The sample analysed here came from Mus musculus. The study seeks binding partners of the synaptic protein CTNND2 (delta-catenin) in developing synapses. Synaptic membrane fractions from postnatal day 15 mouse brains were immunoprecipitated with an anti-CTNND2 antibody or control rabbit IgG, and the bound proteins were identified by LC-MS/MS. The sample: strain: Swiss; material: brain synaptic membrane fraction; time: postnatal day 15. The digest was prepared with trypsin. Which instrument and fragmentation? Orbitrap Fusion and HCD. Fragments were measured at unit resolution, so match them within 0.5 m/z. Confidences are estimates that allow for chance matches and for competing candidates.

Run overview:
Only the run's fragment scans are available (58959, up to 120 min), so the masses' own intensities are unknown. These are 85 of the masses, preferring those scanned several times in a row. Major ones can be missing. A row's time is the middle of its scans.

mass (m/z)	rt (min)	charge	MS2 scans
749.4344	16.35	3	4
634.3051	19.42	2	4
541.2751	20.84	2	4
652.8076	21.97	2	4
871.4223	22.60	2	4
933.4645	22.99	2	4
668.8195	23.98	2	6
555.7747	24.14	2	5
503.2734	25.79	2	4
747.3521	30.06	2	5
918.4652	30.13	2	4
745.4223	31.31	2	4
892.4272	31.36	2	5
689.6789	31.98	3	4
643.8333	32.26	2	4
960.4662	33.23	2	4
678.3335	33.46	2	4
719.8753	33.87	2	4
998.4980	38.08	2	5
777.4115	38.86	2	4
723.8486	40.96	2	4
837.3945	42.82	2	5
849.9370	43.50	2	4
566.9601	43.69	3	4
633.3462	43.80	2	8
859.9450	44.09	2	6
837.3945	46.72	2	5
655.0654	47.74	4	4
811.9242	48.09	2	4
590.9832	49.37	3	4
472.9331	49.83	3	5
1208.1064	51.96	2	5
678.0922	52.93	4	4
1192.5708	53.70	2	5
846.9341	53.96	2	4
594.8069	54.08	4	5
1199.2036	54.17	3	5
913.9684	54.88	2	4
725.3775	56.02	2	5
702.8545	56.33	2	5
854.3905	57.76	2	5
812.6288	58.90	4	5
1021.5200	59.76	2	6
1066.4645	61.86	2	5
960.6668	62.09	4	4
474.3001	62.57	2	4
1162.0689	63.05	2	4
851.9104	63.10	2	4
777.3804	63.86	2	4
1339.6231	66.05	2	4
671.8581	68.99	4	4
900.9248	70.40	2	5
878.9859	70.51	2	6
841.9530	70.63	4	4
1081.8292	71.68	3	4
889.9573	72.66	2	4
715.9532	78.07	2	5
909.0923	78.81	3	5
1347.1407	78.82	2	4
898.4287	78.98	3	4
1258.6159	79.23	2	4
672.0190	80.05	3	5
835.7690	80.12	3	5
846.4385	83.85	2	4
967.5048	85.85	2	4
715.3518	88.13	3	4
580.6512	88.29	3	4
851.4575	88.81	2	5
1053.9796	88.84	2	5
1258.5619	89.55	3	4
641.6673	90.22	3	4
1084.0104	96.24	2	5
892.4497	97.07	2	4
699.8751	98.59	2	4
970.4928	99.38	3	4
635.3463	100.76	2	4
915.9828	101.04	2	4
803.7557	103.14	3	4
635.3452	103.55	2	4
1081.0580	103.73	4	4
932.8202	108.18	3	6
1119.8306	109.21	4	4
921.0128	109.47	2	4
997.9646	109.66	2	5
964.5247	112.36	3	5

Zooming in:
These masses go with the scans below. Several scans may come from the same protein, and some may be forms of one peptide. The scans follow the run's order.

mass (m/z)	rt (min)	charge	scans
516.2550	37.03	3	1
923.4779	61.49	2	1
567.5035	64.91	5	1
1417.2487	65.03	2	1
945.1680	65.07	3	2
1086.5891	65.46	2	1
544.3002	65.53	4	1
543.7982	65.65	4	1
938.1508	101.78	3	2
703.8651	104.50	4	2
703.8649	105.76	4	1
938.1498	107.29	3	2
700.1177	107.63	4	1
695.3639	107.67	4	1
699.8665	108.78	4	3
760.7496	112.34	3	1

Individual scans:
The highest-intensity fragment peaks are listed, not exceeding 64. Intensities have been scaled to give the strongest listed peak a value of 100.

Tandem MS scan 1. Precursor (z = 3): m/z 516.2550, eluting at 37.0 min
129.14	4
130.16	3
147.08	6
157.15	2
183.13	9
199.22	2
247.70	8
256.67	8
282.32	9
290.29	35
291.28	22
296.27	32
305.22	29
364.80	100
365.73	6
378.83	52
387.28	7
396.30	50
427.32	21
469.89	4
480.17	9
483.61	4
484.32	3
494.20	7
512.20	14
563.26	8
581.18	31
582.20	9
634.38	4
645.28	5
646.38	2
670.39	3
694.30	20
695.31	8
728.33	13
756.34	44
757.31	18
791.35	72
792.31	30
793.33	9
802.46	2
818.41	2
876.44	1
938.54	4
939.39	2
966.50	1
What it could be:
1) HRMSPFPLTSMDK	confident
Source protein: Gephyrin (Gphn, Q8BUV3)
Annotated peaks: 129.14 is y1-H2O+, 147.08 is y1+, 256.67 is b4++, 305.22 is b5++, 378.83 is b6++, 387.28 is y7-H2O++, 396.30 is y7++, 427.32 is b7++, 469.89 is y8++, 480.17 is y4+, 483.61 is b8++, 494.20 is b4-H2O+, 512.20 is b4+, 563.26 is y5-H2O+, 581.18 is y5+, 582.20 is y5+ M+1, 634.38 is b11-H2O++, 694.30 is y6+, 695.31 is y6+ M+1, 728.33 is a6+, 756.34 is b6+, 757.31 is b6+ M+1, 791.35 is y7+, 792.31 is y7+ M+1, 938.54 is y8+, 939.39 is y8+ M+1, 966.50 is b8+

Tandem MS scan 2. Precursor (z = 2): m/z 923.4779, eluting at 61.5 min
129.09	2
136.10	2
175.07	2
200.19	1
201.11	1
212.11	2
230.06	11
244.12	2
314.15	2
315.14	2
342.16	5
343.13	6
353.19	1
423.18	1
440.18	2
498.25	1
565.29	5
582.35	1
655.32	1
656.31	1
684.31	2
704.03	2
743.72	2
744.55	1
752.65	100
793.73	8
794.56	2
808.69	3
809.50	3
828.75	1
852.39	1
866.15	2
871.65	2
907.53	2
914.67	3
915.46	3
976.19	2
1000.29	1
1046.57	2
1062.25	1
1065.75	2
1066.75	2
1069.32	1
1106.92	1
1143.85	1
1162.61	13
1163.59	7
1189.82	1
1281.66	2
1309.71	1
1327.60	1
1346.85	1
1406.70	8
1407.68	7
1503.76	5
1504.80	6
What it could be:
1) DNLPPFPASVKDGYAVR	confident
Source protein: Gephyrin (Gphn, Q8BUV3)
Annotated peaks: 136.10 is immonium Y, 175.07 is y1+, 212.11 is b2-H2O+, 230.06 is b2+, 343.13 is b3+, 423.18 is b4-NH3+, 565.29 is y5+, 684.31 is b6+, 704.03 is y13++, 752.65 is y14++, 852.39 is b8+, 866.15 is y16++, 914.67 is precursor-H2O++, 1162.61 is y11+, 1163.59 is y11+ M+1, 1281.66 is b12+, 1406.70 is y13+, 1407.68 is y13+ M+1, 1503.76 is y14+

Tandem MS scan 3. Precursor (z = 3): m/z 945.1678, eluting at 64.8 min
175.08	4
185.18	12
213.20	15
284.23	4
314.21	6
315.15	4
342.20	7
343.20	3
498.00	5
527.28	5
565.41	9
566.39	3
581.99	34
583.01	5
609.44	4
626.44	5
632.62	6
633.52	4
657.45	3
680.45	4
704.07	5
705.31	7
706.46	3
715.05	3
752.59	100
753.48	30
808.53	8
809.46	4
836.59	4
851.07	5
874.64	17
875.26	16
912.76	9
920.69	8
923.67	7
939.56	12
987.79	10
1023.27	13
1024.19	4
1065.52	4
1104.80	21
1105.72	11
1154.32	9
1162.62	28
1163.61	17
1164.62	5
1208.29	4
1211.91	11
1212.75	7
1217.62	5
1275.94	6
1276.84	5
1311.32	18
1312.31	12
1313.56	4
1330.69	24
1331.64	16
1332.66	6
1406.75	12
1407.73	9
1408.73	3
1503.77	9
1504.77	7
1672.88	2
Against scan 2, this peptide measures about 987.54 Da heavier. Shared peaks include that scan's y1+, y5+, y11+, y13+, y13++, y14+ and y14++. Shifted by that mass: that scan's b2+ to 1217.62 (b11+ here), b3+ to 1330.69 (b12+ here).
What it could be:
1) VLAQDVYAKDNLPPFPASVKDGYAVR	confident
Source protein: Gephyrin (Gphn, Q8BUV3)
Annotated peaks: 175.08 is y1+, 185.18 is a2+, 213.20 is b2+, 284.23 is b3+, 498.00 is y9++, 527.28 is b5+, 565.41 is y5+, 566.39 is y5+ M+1, 581.99 is y11++, 626.44 is b6+, 680.45 is y6+, 704.07 is y13++, 752.59 is y14++, 808.53 is y7+, 809.46 is y7+ M+1, 836.59 is b15++, 874.64 is y24+++, 920.69 is b17++, 923.67 is y17++, 939.56 is precursor-H2O+++, 987.79 is y18++, 1023.27 is y19++, 1065.52 is y10+, 1104.80 is y20++, 1154.32 is y21++, 1162.62 is y11+, 1211.91 is y22++, 1217.62 is b11+, 1275.94 is y23++, 1311.32 is y24++, 1330.69 is b12+, 1331.64 is b12+ M+1, 1406.75 is y13+, 1407.73 is y13+ M+1, 1503.77 is y14+, 1504.77 is y14+ M+1

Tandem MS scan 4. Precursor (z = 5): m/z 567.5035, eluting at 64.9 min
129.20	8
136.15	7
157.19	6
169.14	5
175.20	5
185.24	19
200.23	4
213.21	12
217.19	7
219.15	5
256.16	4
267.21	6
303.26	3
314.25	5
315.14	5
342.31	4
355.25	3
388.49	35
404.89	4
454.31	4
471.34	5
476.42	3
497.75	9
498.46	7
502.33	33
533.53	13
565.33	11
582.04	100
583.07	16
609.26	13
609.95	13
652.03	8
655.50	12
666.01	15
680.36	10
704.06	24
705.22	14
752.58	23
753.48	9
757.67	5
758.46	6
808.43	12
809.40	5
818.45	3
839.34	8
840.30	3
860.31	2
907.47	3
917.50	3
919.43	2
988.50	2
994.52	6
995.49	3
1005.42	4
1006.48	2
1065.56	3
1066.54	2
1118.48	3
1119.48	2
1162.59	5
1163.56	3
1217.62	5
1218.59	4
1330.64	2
Same neutral mass as scan 3, in a different charge state and at about the same time. Shared peaks include that scan's y6+, y7+, y9++, y10+, y11+, y11++, y13++ and y14++.
What it could be:
1) VLAQDVYAKDNLPPFPASVKDGYAVR	confident
Source protein: Gephyrin (Gphn, Q8BUV3)
Annotated peaks: 136.15 is immonium Y, 157.19 is y1-H2O+, 175.20 is y1+, 185.24 is a2+, 213.21 is b2+, 404.89 is y7++, 454.31 is y8++, 497.75 is y9++, 502.33 is y14+++, 533.53 is y10++, 565.33 is y5+, 582.04 is y11++, 609.26 is b6-NH3+ or b11++, 655.50 is y12++, 666.01 is b12++, 680.36 is y6+, 704.06 is y13++, 752.58 is y14++, 808.43 is y7+, 809.40 is y7+ M+1, 860.31 is b8+, 907.47 is y8+, 988.50 is b9+, 994.52 is y9+, 995.49 is y9+ M+1, 1065.56 is y10+, 1066.54 is y10+ M+1, 1162.59 is y11+, 1217.62 is b11+, 1218.59 is b11+ M+1, 1330.64 is b12+

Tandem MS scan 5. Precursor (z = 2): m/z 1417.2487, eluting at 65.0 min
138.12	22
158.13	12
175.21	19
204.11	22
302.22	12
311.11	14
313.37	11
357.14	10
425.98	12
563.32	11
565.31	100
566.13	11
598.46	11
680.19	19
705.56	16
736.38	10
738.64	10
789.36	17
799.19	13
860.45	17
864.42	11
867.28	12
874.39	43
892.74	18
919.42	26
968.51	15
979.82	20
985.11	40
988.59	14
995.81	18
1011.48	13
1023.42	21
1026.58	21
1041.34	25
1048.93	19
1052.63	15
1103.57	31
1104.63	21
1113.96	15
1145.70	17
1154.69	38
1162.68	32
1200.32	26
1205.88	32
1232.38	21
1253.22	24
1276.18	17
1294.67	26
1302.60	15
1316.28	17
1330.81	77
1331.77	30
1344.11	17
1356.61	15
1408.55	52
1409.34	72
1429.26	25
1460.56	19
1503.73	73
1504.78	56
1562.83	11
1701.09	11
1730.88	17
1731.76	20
The same neutral mass as scan 3, in a different charge state and at about the same time. The peaks in common include that scan's b12+, y1+, y5+, y6+, y11+, y14+ and y19++.
What it could be:
1) VLAQDVYAKDNLPPFPASVKDGYAVR	fairly confident
Source protein: Gephyrin (Gphn, Q8BUV3)
Annotated peaks: 158.13 is y1-NH3+, 175.21 is y1+, 565.31 is y5+, 566.13 is y5+ M+1, 598.46 is a6+, 680.19 is y6+, 789.36 is b7+, 860.45 is b8+, 988.59 is b9+, 1023.42 is y19++, 1103.57 is b10+, 1104.63 is b10+ M+1, 1162.68 is y11+, 1330.81 is b12+, 1331.77 is b12+ M+1, 1408.55 is precursor-H2O++, 1503.73 is y14+, 1504.78 is y14+ M+1, 1730.88 is y16+, 1731.76 is y16+ M+1

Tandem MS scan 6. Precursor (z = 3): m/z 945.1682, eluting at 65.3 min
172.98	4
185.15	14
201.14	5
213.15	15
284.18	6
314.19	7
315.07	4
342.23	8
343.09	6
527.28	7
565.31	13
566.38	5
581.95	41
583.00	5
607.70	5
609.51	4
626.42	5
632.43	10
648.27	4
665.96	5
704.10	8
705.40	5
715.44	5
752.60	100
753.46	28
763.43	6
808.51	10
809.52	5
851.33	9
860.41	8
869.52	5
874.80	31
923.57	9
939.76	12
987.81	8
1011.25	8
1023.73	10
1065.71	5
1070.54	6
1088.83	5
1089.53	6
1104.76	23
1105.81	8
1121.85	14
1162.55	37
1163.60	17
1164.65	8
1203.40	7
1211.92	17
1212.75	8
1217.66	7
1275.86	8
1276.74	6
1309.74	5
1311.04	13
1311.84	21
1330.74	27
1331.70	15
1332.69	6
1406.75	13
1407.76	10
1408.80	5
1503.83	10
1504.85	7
The same neutral mass as scan 5, at another charge and at about the same time. Recurring here: that scan's b8+, b12+, y5+, y11+ and y14+.
What it could be:
1) VLAQDVYAKDNLPPFPASVKDGYAVR	confident
Source protein: Gephyrin (Gphn, Q8BUV3)
Annotated peaks: 185.15 is a2+, 213.15 is b2+, 284.18 is b3+, 527.28 is b5+, 565.31 is y5+, 566.38 is y5+ M+1, 581.95 is y11++, 626.42 is b6+, 665.96 is b12++, 704.10 is y13++, 705.40 is b13-H2O++, 752.60 is y14++, 808.51 is y7+, 809.52 is y7+ M+1, 860.41 is b8+, 874.80 is y24+++, 923.57 is y17++, 987.81 is y18++, 1065.71 is y10+, 1104.76 is y20++, 1162.55 is y11+, 1211.92 is y22++, 1217.66 is b11+, 1275.86 is y23++, 1309.74 is y12+, 1311.04 is y24++, 1330.74 is b12+, 1331.70 is b12+ M+1, 1406.75 is y13+, 1407.76 is y13+ M+1, 1503.83 is y14+, 1504.85 is y14+ M+1

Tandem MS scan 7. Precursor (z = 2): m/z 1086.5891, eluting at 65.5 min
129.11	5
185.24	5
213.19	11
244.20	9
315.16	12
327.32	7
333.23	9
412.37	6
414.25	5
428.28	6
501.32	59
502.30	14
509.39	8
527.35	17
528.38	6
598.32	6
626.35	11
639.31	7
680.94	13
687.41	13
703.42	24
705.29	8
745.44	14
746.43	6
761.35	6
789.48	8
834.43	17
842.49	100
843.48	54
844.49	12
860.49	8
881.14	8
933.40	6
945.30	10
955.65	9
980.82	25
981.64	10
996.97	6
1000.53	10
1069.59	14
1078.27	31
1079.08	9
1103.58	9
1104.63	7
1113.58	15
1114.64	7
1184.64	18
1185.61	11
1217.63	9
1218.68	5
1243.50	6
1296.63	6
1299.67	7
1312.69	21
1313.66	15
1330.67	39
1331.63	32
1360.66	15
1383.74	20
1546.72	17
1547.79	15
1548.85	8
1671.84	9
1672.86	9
Compared with scan 4, this peptide measures about 661.32 Da lighter. Recurring here: that scan's b2+, b8+, b11+ and b12+. Shifted by that mass: scan 4's y9+ to 333.23 (y3+ here), y11+ to 501.32 (y5+ here).
What it could be:
1) VLAQDVYAKDNLPPFPASVK	confident
Source protein: Gephyrin (Gphn, Q8BUV3)
Annotated peaks: 129.11 is y1-H2O+, 185.24 is a2+, 213.19 is b2+, 315.16 is y3-H2O+, 333.23 is y3+, 412.37 is b4+, 501.32 is y5+, 502.30 is y5+ M+1, 509.39 is b5-H2O+, 527.35 is b5+, 528.38 is b5+ M+1, 598.32 is a6+, 626.35 is b6+, 745.44 is y7+, 746.43 is y7+ M+1, 761.35 is a7+, 789.48 is b7+, 842.49 is y8+, 843.48 is y8+ M+1, 860.49 is b8+, 881.14 is y16++, 945.30 is y17++, 955.65 is y9+, 980.82 is y18++, 1069.59 is y10+, 1103.58 is b10+, 1104.63 is b10+ M+1, 1184.64 is y11+, 1185.61 is y11+ M+1, 1217.63 is b11+, 1218.68 is b11+ M+1, 1312.69 is y12+, 1330.67 is b12+, 1331.63 is b12+ M+1, 1383.74 is y13+, 1546.72 is y14+, 1547.79 is y14+ M+1, 1671.84 is b15+, 1672.86 is b15+ M+1

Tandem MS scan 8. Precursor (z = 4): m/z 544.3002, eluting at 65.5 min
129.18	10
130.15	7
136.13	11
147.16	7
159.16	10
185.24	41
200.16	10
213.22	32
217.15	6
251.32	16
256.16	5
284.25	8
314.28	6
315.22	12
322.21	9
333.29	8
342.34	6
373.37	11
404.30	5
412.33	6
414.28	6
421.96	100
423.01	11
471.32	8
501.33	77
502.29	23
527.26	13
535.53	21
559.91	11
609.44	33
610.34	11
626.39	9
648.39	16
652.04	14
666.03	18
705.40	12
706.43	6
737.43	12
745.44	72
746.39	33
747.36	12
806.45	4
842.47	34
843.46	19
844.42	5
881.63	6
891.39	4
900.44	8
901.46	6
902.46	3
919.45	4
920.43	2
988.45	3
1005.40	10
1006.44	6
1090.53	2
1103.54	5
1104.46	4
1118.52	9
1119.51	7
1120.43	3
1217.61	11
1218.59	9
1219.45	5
What it could be:
1) VLAQDVYAKDNLPPFPASVK with an M+2 precursor	confident
Source protein: Gephyrin (Gphn, Q8BUV3)
Annotated peaks: 129.18 is y1-H2O+, 136.13 is immonium Y, 147.16 is y1+, 185.24 is a2+, 213.22 is b2+, 251.32 is y5++, 256.16 is a3+, 284.25 is b3+, 315.22 is y3-H2O+, 333.29 is y3+, 373.37 is y7++, 404.30 is y4+, 412.33 is b4+, 421.96 is y8++, 501.33 is y5+, 502.29 is y5+ M+1, 527.26 is b5+, 535.53 is y10++, 609.44 is b11++, 626.39 is b6+, 648.39 is y6+, 666.03 is b12++, 705.40 is b13-H2O++, 745.44 is y7+, 746.39 is y7+ M+1, 842.47 is y8+, 988.45 is b9+, 1103.54 is b10+, 1104.46 is b10+ M+1, 1217.61 is b11+, 1218.59 is b11+ M+1

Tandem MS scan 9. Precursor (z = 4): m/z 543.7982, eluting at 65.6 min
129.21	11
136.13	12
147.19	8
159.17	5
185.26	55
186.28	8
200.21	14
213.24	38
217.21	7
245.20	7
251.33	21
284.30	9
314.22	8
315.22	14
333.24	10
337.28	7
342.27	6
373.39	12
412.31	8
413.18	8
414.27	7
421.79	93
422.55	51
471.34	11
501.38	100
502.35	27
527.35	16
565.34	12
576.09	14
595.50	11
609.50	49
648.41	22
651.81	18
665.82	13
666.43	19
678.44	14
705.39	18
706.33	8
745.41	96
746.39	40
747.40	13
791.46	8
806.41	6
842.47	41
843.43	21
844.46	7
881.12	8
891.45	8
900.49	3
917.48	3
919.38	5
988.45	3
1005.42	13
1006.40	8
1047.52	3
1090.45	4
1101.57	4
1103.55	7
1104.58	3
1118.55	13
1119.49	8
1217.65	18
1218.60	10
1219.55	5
Same neutral mass as scan 7, in a different charge state and at about the same time. Shared peaks include that scan's b5+, b10+, b11+, y3+, y5+, y7+, y8+ and y16++.
What it could be:
1) VLAQDVYAKDNLPPFPASVK	confident
Source protein: Gephyrin (Gphn, Q8BUV3)
Annotated peaks: 129.21 is y1-H2O+, 136.13 is immonium Y, 147.19 is y1+, 185.26 is a2+, 213.24 is b2+, 251.33 is y5++, 284.30 is b3+, 315.22 is y3-H2O+, 333.24 is y3+, 373.39 is y7++, 412.31 is b4+, 421.79 is y8++, 501.38 is y5+, 502.35 is y5+ M+1, 527.35 is b5+, 609.50 is b11++, 648.41 is y6+, 665.82 is b12++, 705.39 is b13-H2O++, 745.41 is y7+, 746.39 is y7+ M+1, 842.47 is y8+, 881.12 is y16++, 988.45 is b9+, 1103.55 is b10+, 1104.58 is b10+ M+1, 1217.65 is b11+, 1218.60 is b11+ M+1

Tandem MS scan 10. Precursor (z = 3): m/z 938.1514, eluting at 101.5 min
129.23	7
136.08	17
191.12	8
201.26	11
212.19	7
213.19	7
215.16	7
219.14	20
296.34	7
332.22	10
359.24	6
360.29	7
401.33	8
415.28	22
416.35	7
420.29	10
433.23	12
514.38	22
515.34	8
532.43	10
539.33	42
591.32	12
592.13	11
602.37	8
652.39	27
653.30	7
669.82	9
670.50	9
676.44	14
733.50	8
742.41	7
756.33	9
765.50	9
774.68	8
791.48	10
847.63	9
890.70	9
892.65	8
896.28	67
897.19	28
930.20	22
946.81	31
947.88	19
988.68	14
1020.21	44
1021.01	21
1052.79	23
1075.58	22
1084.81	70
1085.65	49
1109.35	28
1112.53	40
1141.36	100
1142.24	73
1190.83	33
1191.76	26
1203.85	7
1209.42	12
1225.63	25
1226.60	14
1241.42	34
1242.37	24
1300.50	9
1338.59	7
What it could be:
1) AFITVLEM[Oxidation]TPVLGTEIINYRDGMGR	fairly confident
Source protein: Gephyrin (Gphn, Q8BUV3)
Annotated peaks: 136.08 is immonium Y, 191.12 is a2+, 215.16 is y2-NH3+, 219.14 is b2+, 332.22 is b3+, 415.28 is b4-H2O+, 416.35 is b4-H2O+ M+1, 420.29 is y4+, 433.23 is b4+, 514.38 is b5-H2O+, 515.34 is b5-H2O+ M+1, 532.43 is b5+ or y14+++, 756.33 is b7-H2O+, 847.63 is y15++, 896.28 is y16++, 946.81 is y17++, 1020.21 is y18++, 1052.79 is b19-H2O++, 1075.58 is y19-H2O++, 1084.81 is y19++, 1141.36 is y20++, 1190.83 is y21++, 1225.63 is b22++, 1241.42 is y22++

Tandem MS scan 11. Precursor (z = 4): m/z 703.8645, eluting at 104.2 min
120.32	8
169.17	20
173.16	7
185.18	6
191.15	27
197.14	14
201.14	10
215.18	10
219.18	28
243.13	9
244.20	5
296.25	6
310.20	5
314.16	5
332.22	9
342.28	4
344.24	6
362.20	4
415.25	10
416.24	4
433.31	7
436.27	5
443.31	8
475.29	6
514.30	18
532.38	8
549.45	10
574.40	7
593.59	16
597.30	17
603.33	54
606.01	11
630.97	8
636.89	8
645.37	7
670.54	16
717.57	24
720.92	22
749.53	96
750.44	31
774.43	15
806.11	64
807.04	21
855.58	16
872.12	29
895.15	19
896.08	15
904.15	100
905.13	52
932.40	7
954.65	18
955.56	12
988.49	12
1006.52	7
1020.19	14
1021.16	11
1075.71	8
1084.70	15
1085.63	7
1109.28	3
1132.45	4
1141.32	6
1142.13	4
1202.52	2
The same neutral mass as scan 10, at another charge, but 3 min later. A modification may sit on another residue here, which would move the fragments between the two sites. The peaks in common include scan 10's b2+, b3+, b4+, y18++, y19++ and y20++.
What it could be:
1) AFITVLEMTPVLGTEIINYRDGM[Oxidation]GR	confident
Source protein: Gephyrin (Gphn, Q8BUV3)
Annotated peaks: 191.15 is a2+, 201.14 is b2-H2O+, 215.18 is y2-NH3+, 219.18 is b2+, 314.16 is b3-H2O+, 332.22 is b3+, 362.20 is y3-NH3+, 415.25 is b4-H2O+, 433.31 is b4+, 436.27 is y4+, 514.30 is b5-H2O+, 532.38 is b5+, 549.45 is y9++, 603.33 is y16+++, 606.01 is y10++, 636.89 is y17+++, 645.37 is b6+, 670.54 is y11++, 720.92 is y12++, 749.53 is y13++, 774.43 is b7+, 806.11 is y14++, 855.58 is y15++, 895.15 is y16-H2O++, 904.15 is y16++, 954.65 is y17++, 988.49 is b9-H2O+, 1006.52 is b9+, 1020.19 is y18++, 1075.71 is y19-H2O++ or a10+, 1084.70 is y19++, 1141.32 is y20++, 1202.52 is b11+

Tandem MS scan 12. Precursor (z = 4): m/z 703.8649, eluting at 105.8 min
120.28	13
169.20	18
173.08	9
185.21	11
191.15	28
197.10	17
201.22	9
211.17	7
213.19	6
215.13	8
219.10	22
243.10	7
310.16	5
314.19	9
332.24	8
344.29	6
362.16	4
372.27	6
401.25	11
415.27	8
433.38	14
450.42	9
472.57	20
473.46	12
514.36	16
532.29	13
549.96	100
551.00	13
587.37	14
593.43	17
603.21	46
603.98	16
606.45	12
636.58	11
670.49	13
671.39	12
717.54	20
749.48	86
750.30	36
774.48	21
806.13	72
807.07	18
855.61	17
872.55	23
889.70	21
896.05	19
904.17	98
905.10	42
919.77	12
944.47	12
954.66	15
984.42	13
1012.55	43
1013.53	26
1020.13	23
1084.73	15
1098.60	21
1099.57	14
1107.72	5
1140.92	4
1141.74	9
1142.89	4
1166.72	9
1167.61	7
The same precursor as scan 11, but 2 min later. The peaks in common include scan 11's y14++, y15++, y16++, y16+++, y17++, y18++, y19++ and y20++.
What it could be:
1) AFITVLEMTPVLGTEIINYRDGM[Oxidation]GR	confident
Source protein: Gephyrin (Gphn, Q8BUV3)
Annotated peaks: 120.28 is immonium F, 191.15 is a2+, 215.13 is y2-NH3+, 219.10 is b2+, 314.19 is b3-H2O+, 332.24 is b3+, 362.16 is y3-NH3+, 415.27 is b4-H2O+, 433.38 is b4+, 514.36 is b5-H2O+, 532.29 is b5+, 603.21 is y16+++, 670.49 is y11++, 749.48 is y13++, 774.48 is b7+, 806.13 is y14++, 855.61 is y15++, 904.17 is y16++, 954.66 is y17++, 984.42 is y8+, 1020.13 is y18++, 1084.73 is y19++, 1140.92 is y20++

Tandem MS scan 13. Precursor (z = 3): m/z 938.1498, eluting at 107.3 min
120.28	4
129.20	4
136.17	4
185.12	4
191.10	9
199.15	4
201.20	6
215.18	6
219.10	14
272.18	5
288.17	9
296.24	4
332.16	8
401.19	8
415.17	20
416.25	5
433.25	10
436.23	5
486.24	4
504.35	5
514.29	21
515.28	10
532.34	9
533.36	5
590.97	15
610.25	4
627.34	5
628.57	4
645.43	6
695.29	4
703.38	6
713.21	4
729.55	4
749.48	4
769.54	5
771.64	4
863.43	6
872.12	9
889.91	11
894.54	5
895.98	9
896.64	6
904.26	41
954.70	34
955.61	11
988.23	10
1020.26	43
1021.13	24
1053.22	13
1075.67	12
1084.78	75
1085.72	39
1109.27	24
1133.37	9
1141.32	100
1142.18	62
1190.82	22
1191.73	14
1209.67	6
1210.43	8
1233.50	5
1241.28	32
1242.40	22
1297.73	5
The same neutral mass as scan 11, in a different charge state, but 3 min later. The peaks in common include that scan's b6+, y4+, y13++, y16++, y17++, y18++, y19++ and y20++.
What it could be:
1) AFITVLEMTPVLGTEIINYRDGM[Oxidation]GR	fairly confident
Source protein: Gephyrin (Gphn, Q8BUV3)
Annotated peaks: 120.28 is immonium F, 136.17 is immonium Y, 191.10 is a2+, 201.20 is b2-H2O+, 215.18 is y2-NH3+, 219.10 is b2+, 332.16 is b3+, 415.17 is b4-H2O+, 416.25 is b4-H2O+ M+1, 433.25 is b4+, 436.23 is y4+, 514.29 is b5-H2O+, 515.28 is b5-H2O+ M+1, 532.34 is b5+, 627.34 is b6-H2O+, 645.43 is b6+, 749.48 is y13++, 904.26 is y16++, 954.70 is y17++, 1020.26 is y18++, 1075.67 is y19-H2O++ or a10+, 1084.78 is y19++, 1141.32 is y20++, 1190.82 is y21++, 1210.43 is y10+, 1241.28 is y22++

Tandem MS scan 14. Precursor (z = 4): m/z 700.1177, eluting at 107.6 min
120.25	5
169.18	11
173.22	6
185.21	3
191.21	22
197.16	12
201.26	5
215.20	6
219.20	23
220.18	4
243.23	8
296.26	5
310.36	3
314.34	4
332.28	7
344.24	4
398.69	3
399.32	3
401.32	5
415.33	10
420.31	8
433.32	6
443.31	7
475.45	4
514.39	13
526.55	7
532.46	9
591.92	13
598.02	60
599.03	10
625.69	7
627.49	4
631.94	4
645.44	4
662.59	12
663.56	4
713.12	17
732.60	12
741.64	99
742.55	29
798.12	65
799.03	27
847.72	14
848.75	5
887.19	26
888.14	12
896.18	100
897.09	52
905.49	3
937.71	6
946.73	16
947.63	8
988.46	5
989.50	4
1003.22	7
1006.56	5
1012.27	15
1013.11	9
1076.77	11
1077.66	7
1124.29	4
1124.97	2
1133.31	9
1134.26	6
What it could be:
1) AFITVLEMTPVLGTEIINYRDGMGR with an M+1 precursor	confident
Source protein: Gephyrin (Gphn, Q8BUV3)
Annotated peaks: 120.25 is immonium F, 191.21 is a2+, 215.20 is y2-NH3+, 219.20 is b2+, 332.28 is b3+, 415.33 is b4-H2O+, 420.31 is y4+, 433.32 is b4+, 514.39 is b5-H2O+, 532.46 is b5+ or y14+++, 598.02 is y16+++ or y10++, 645.44 is b6+, 662.59 is y11++, 713.12 is y12++, 732.60 is y13-H2O++, 741.64 is y13++, 798.12 is y14++, 847.72 is y15++, 887.19 is y16-H2O++, 896.18 is y16++, 905.49 is b8+, 946.73 is y17++, 988.46 is b9-H2O+, 1006.56 is b9+, 1012.27 is y18++, 1076.77 is y19++, 1133.31 is y20++

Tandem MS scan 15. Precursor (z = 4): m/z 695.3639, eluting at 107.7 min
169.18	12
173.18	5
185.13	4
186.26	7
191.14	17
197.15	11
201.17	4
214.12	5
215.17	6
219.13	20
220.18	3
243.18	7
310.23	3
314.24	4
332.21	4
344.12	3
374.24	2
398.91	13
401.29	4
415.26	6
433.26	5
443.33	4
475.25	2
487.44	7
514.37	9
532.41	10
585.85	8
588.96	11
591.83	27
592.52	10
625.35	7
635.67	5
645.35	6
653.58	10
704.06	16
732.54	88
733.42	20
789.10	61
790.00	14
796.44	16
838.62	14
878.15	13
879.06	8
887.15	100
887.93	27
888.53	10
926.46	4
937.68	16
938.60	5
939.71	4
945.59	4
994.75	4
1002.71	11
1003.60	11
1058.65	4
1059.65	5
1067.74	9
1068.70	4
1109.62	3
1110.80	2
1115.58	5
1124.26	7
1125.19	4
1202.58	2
Compared with scan 13, the neutral mass is about 34.00 Da lighter. Shared peaks include scan 13's b2+, b3+, b4+, b5+ and b6+. Moved by the same mass, divided by the ion's charge: scan 13's y13++ to 732.54, y16++ to 887.15, y17++ to 937.68, y19++ to 1067.74, y20++ to 1124.26.
What it could be:
1) AFITVLEMTPVLGTEIINYRD[Dehydrated]GMGR	leaning
Source protein: Gephyrin (Gphn, Q8BUV3), if the peptide is right
Annotated peaks: 191.14 is a2+, 201.17 is b2-H2O+, 214.12 is y2-H2O+, 215.17 is y2-NH3+, 219.13 is b2+, 314.24 is b3-H2O+, 332.21 is b3+, 415.26 is b4-H2O+, 433.26 is b4+, 514.37 is b5-H2O+, 532.41 is b5+, 588.96 is y10++, 591.83 is y16+++, 645.35 is b6+, 653.58 is y11++, 704.06 is y12++, 732.54 is y13++, 789.10 is y14++, 838.62 is y15++, 878.15 is y16-H2O++, 887.15 is y16++, 937.68 is y17++, 1067.74 is y19++, 1124.26 is y20++, 1202.58 is b11+

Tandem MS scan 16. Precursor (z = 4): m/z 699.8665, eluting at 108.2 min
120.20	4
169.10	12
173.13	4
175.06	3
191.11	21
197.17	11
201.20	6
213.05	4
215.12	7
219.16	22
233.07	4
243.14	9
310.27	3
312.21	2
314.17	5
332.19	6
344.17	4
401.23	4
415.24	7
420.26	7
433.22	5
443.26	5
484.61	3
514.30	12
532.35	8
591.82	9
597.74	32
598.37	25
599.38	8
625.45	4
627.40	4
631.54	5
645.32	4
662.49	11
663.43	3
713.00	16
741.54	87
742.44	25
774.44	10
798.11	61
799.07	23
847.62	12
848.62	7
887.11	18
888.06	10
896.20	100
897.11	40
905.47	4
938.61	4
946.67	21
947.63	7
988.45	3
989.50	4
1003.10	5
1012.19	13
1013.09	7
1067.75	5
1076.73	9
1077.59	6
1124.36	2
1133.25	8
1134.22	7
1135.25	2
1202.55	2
Against scan 13, this peptide measures about 15.99 Da lighter. Recurring here: that scan's b2+, b3+, b4+, b5+ and b6+. Moved by the same mass, divided by the ion's charge: scan 13's y4+ to 420.26, y13++ to 741.54, y16++ to 896.20, y17++ to 946.67, y18++ to 1012.19.
What it could be:
1) AFITVLEMTPVLGTEIINYRDGMGR	confident
Source protein: Gephyrin (Gphn, Q8BUV3)
Annotated peaks: 120.20 is immonium F, 175.06 is y1+, 191.11 is a2+, 201.20 is b2-H2O+, 215.12 is y2-NH3+, 219.16 is b2+, 314.17 is b3-H2O+, 332.19 is b3+, 415.24 is b4-H2O+, 420.26 is y4+, 433.22 is b4+, 514.30 is b5-H2O+, 532.35 is b5+, 591.82 is y16-H2O+++, 597.74 is y16+++ or y10++, 627.40 is b6-H2O+, 645.32 is b6+, 662.49 is y11++, 713.00 is y12++, 741.54 is y13++, 774.44 is b7+, 798.11 is y14++, 847.62 is y15++, 887.11 is y16-H2O++, 896.20 is y16++, 905.47 is b8+, 946.67 is y17++, 988.45 is b9-H2O+, 1012.19 is y18++, 1076.73 is y19++, 1133.25 is y20++, 1202.55 is b11+

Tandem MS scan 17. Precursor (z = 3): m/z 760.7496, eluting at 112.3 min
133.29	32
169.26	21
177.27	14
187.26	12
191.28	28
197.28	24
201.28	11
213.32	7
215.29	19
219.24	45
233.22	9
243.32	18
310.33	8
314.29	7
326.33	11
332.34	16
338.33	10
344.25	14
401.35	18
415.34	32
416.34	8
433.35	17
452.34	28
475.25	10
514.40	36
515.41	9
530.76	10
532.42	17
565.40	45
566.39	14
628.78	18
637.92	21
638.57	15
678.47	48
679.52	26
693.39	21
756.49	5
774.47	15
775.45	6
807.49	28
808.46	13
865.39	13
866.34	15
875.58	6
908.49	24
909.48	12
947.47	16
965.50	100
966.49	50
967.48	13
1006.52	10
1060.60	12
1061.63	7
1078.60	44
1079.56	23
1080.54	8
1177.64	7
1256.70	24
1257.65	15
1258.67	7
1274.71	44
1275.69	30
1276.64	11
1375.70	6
Against scan 16, this peptide measures about 516.21 Da lighter. Shared peaks include scan 16's b2+, b3+, b4+, b5+ and b7+. Shifted by that mass, divided by the ion's charge: scan 16's y16++ to 637.92 (y11++ here).
What it could be:
1) AFITVLEMTPVLGTEIINYR	confident
Source protein: Gephyrin (Gphn, Q8BUV3)
Annotated peaks: 219.24 is b2+, 314.29 is b3-H2O+, 332.34 is b3+, 338.33 is y2+, 415.34 is b4-H2O+, 416.34 is b4-H2O+ M+1, 433.35 is b4+, 452.34 is y3+, 514.40 is b5-H2O+, 515.41 is b5-H2O+ M+1, 532.42 is b5+, 565.40 is y4+, 566.39 is y4+ M+1, 637.92 is y11++, 678.47 is y5+, 679.52 is y5+ M+1, 756.49 is b7-H2O+, 774.47 is b7+, 775.45 is b7+ M+1, 807.49 is y6+, 808.46 is y6+ M+1, 908.49 is y7+, 909.48 is y7+ M+1, 947.47 is y8-H2O+, 965.50 is y8+, 966.49 is y8+ M+1, 1006.52 is b9+, 1060.60 is y9-H2O+, 1078.60 is y9+, 1079.56 is y9+ M+1, 1177.64 is y10+, 1274.71 is y11+, 1275.69 is y11+ M+1, 1375.70 is y12+

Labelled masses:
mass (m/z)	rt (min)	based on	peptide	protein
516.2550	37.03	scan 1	HRMSPFPLTSMDK	Gphn
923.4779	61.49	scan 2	DNLPPFPASVKDGYAVR	Gphn
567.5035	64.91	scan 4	VLAQDVYAKDNLPPFPASVKDGYAVR	Gphn
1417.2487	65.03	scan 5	VLAQDVYAKDNLPPFPASVKDGYAVR	Gphn
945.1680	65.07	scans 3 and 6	VLAQDVYAKDNLPPFPASVKDGYAVR	Gphn
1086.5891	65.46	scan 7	VLAQDVYAKDNLPPFPASVK	Gphn
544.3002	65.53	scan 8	VLAQDVYAKDNLPPFPASVK with an M+2 precursor	Gphn
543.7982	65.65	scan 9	VLAQDVYAKDNLPPFPASVK	Gphn
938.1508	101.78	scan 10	AFITVLEM[Oxidation]TPVLGTEIINYRDGMGR	Gphn
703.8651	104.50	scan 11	AFITVLEMTPVLGTEIINYRDGM[Oxidation]GR	Gphn
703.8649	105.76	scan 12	AFITVLEMTPVLGTEIINYRDGM[Oxidation]GR	Gphn
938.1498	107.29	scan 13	AFITVLEMTPVLGTEIINYRDGM[Oxidation]GR	Gphn
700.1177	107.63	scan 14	AFITVLEMTPVLGTEIINYRDGMGR with an M+1 precursor	Gphn
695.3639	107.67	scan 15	AFITVLEMTPVLGTEIINYRD[Dehydrated]GMGR (uncertain)	Gphn, if the peptide is right
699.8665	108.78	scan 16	AFITVLEMTPVLGTEIINYRDGMGR	Gphn
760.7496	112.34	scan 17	AFITVLEMTPVLGTEIINYR	Gphn

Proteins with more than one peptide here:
- Scans 1, 2, 3, 4, 5, 6, 7, 8, 9, 10, 11, 12, 13, 14, 16 and 17: 6 peptides of Gephyrin (Gphn, Q8BUV3). These scans cover residues 349-412 of its 769 residues. Scan 15 may belong here too.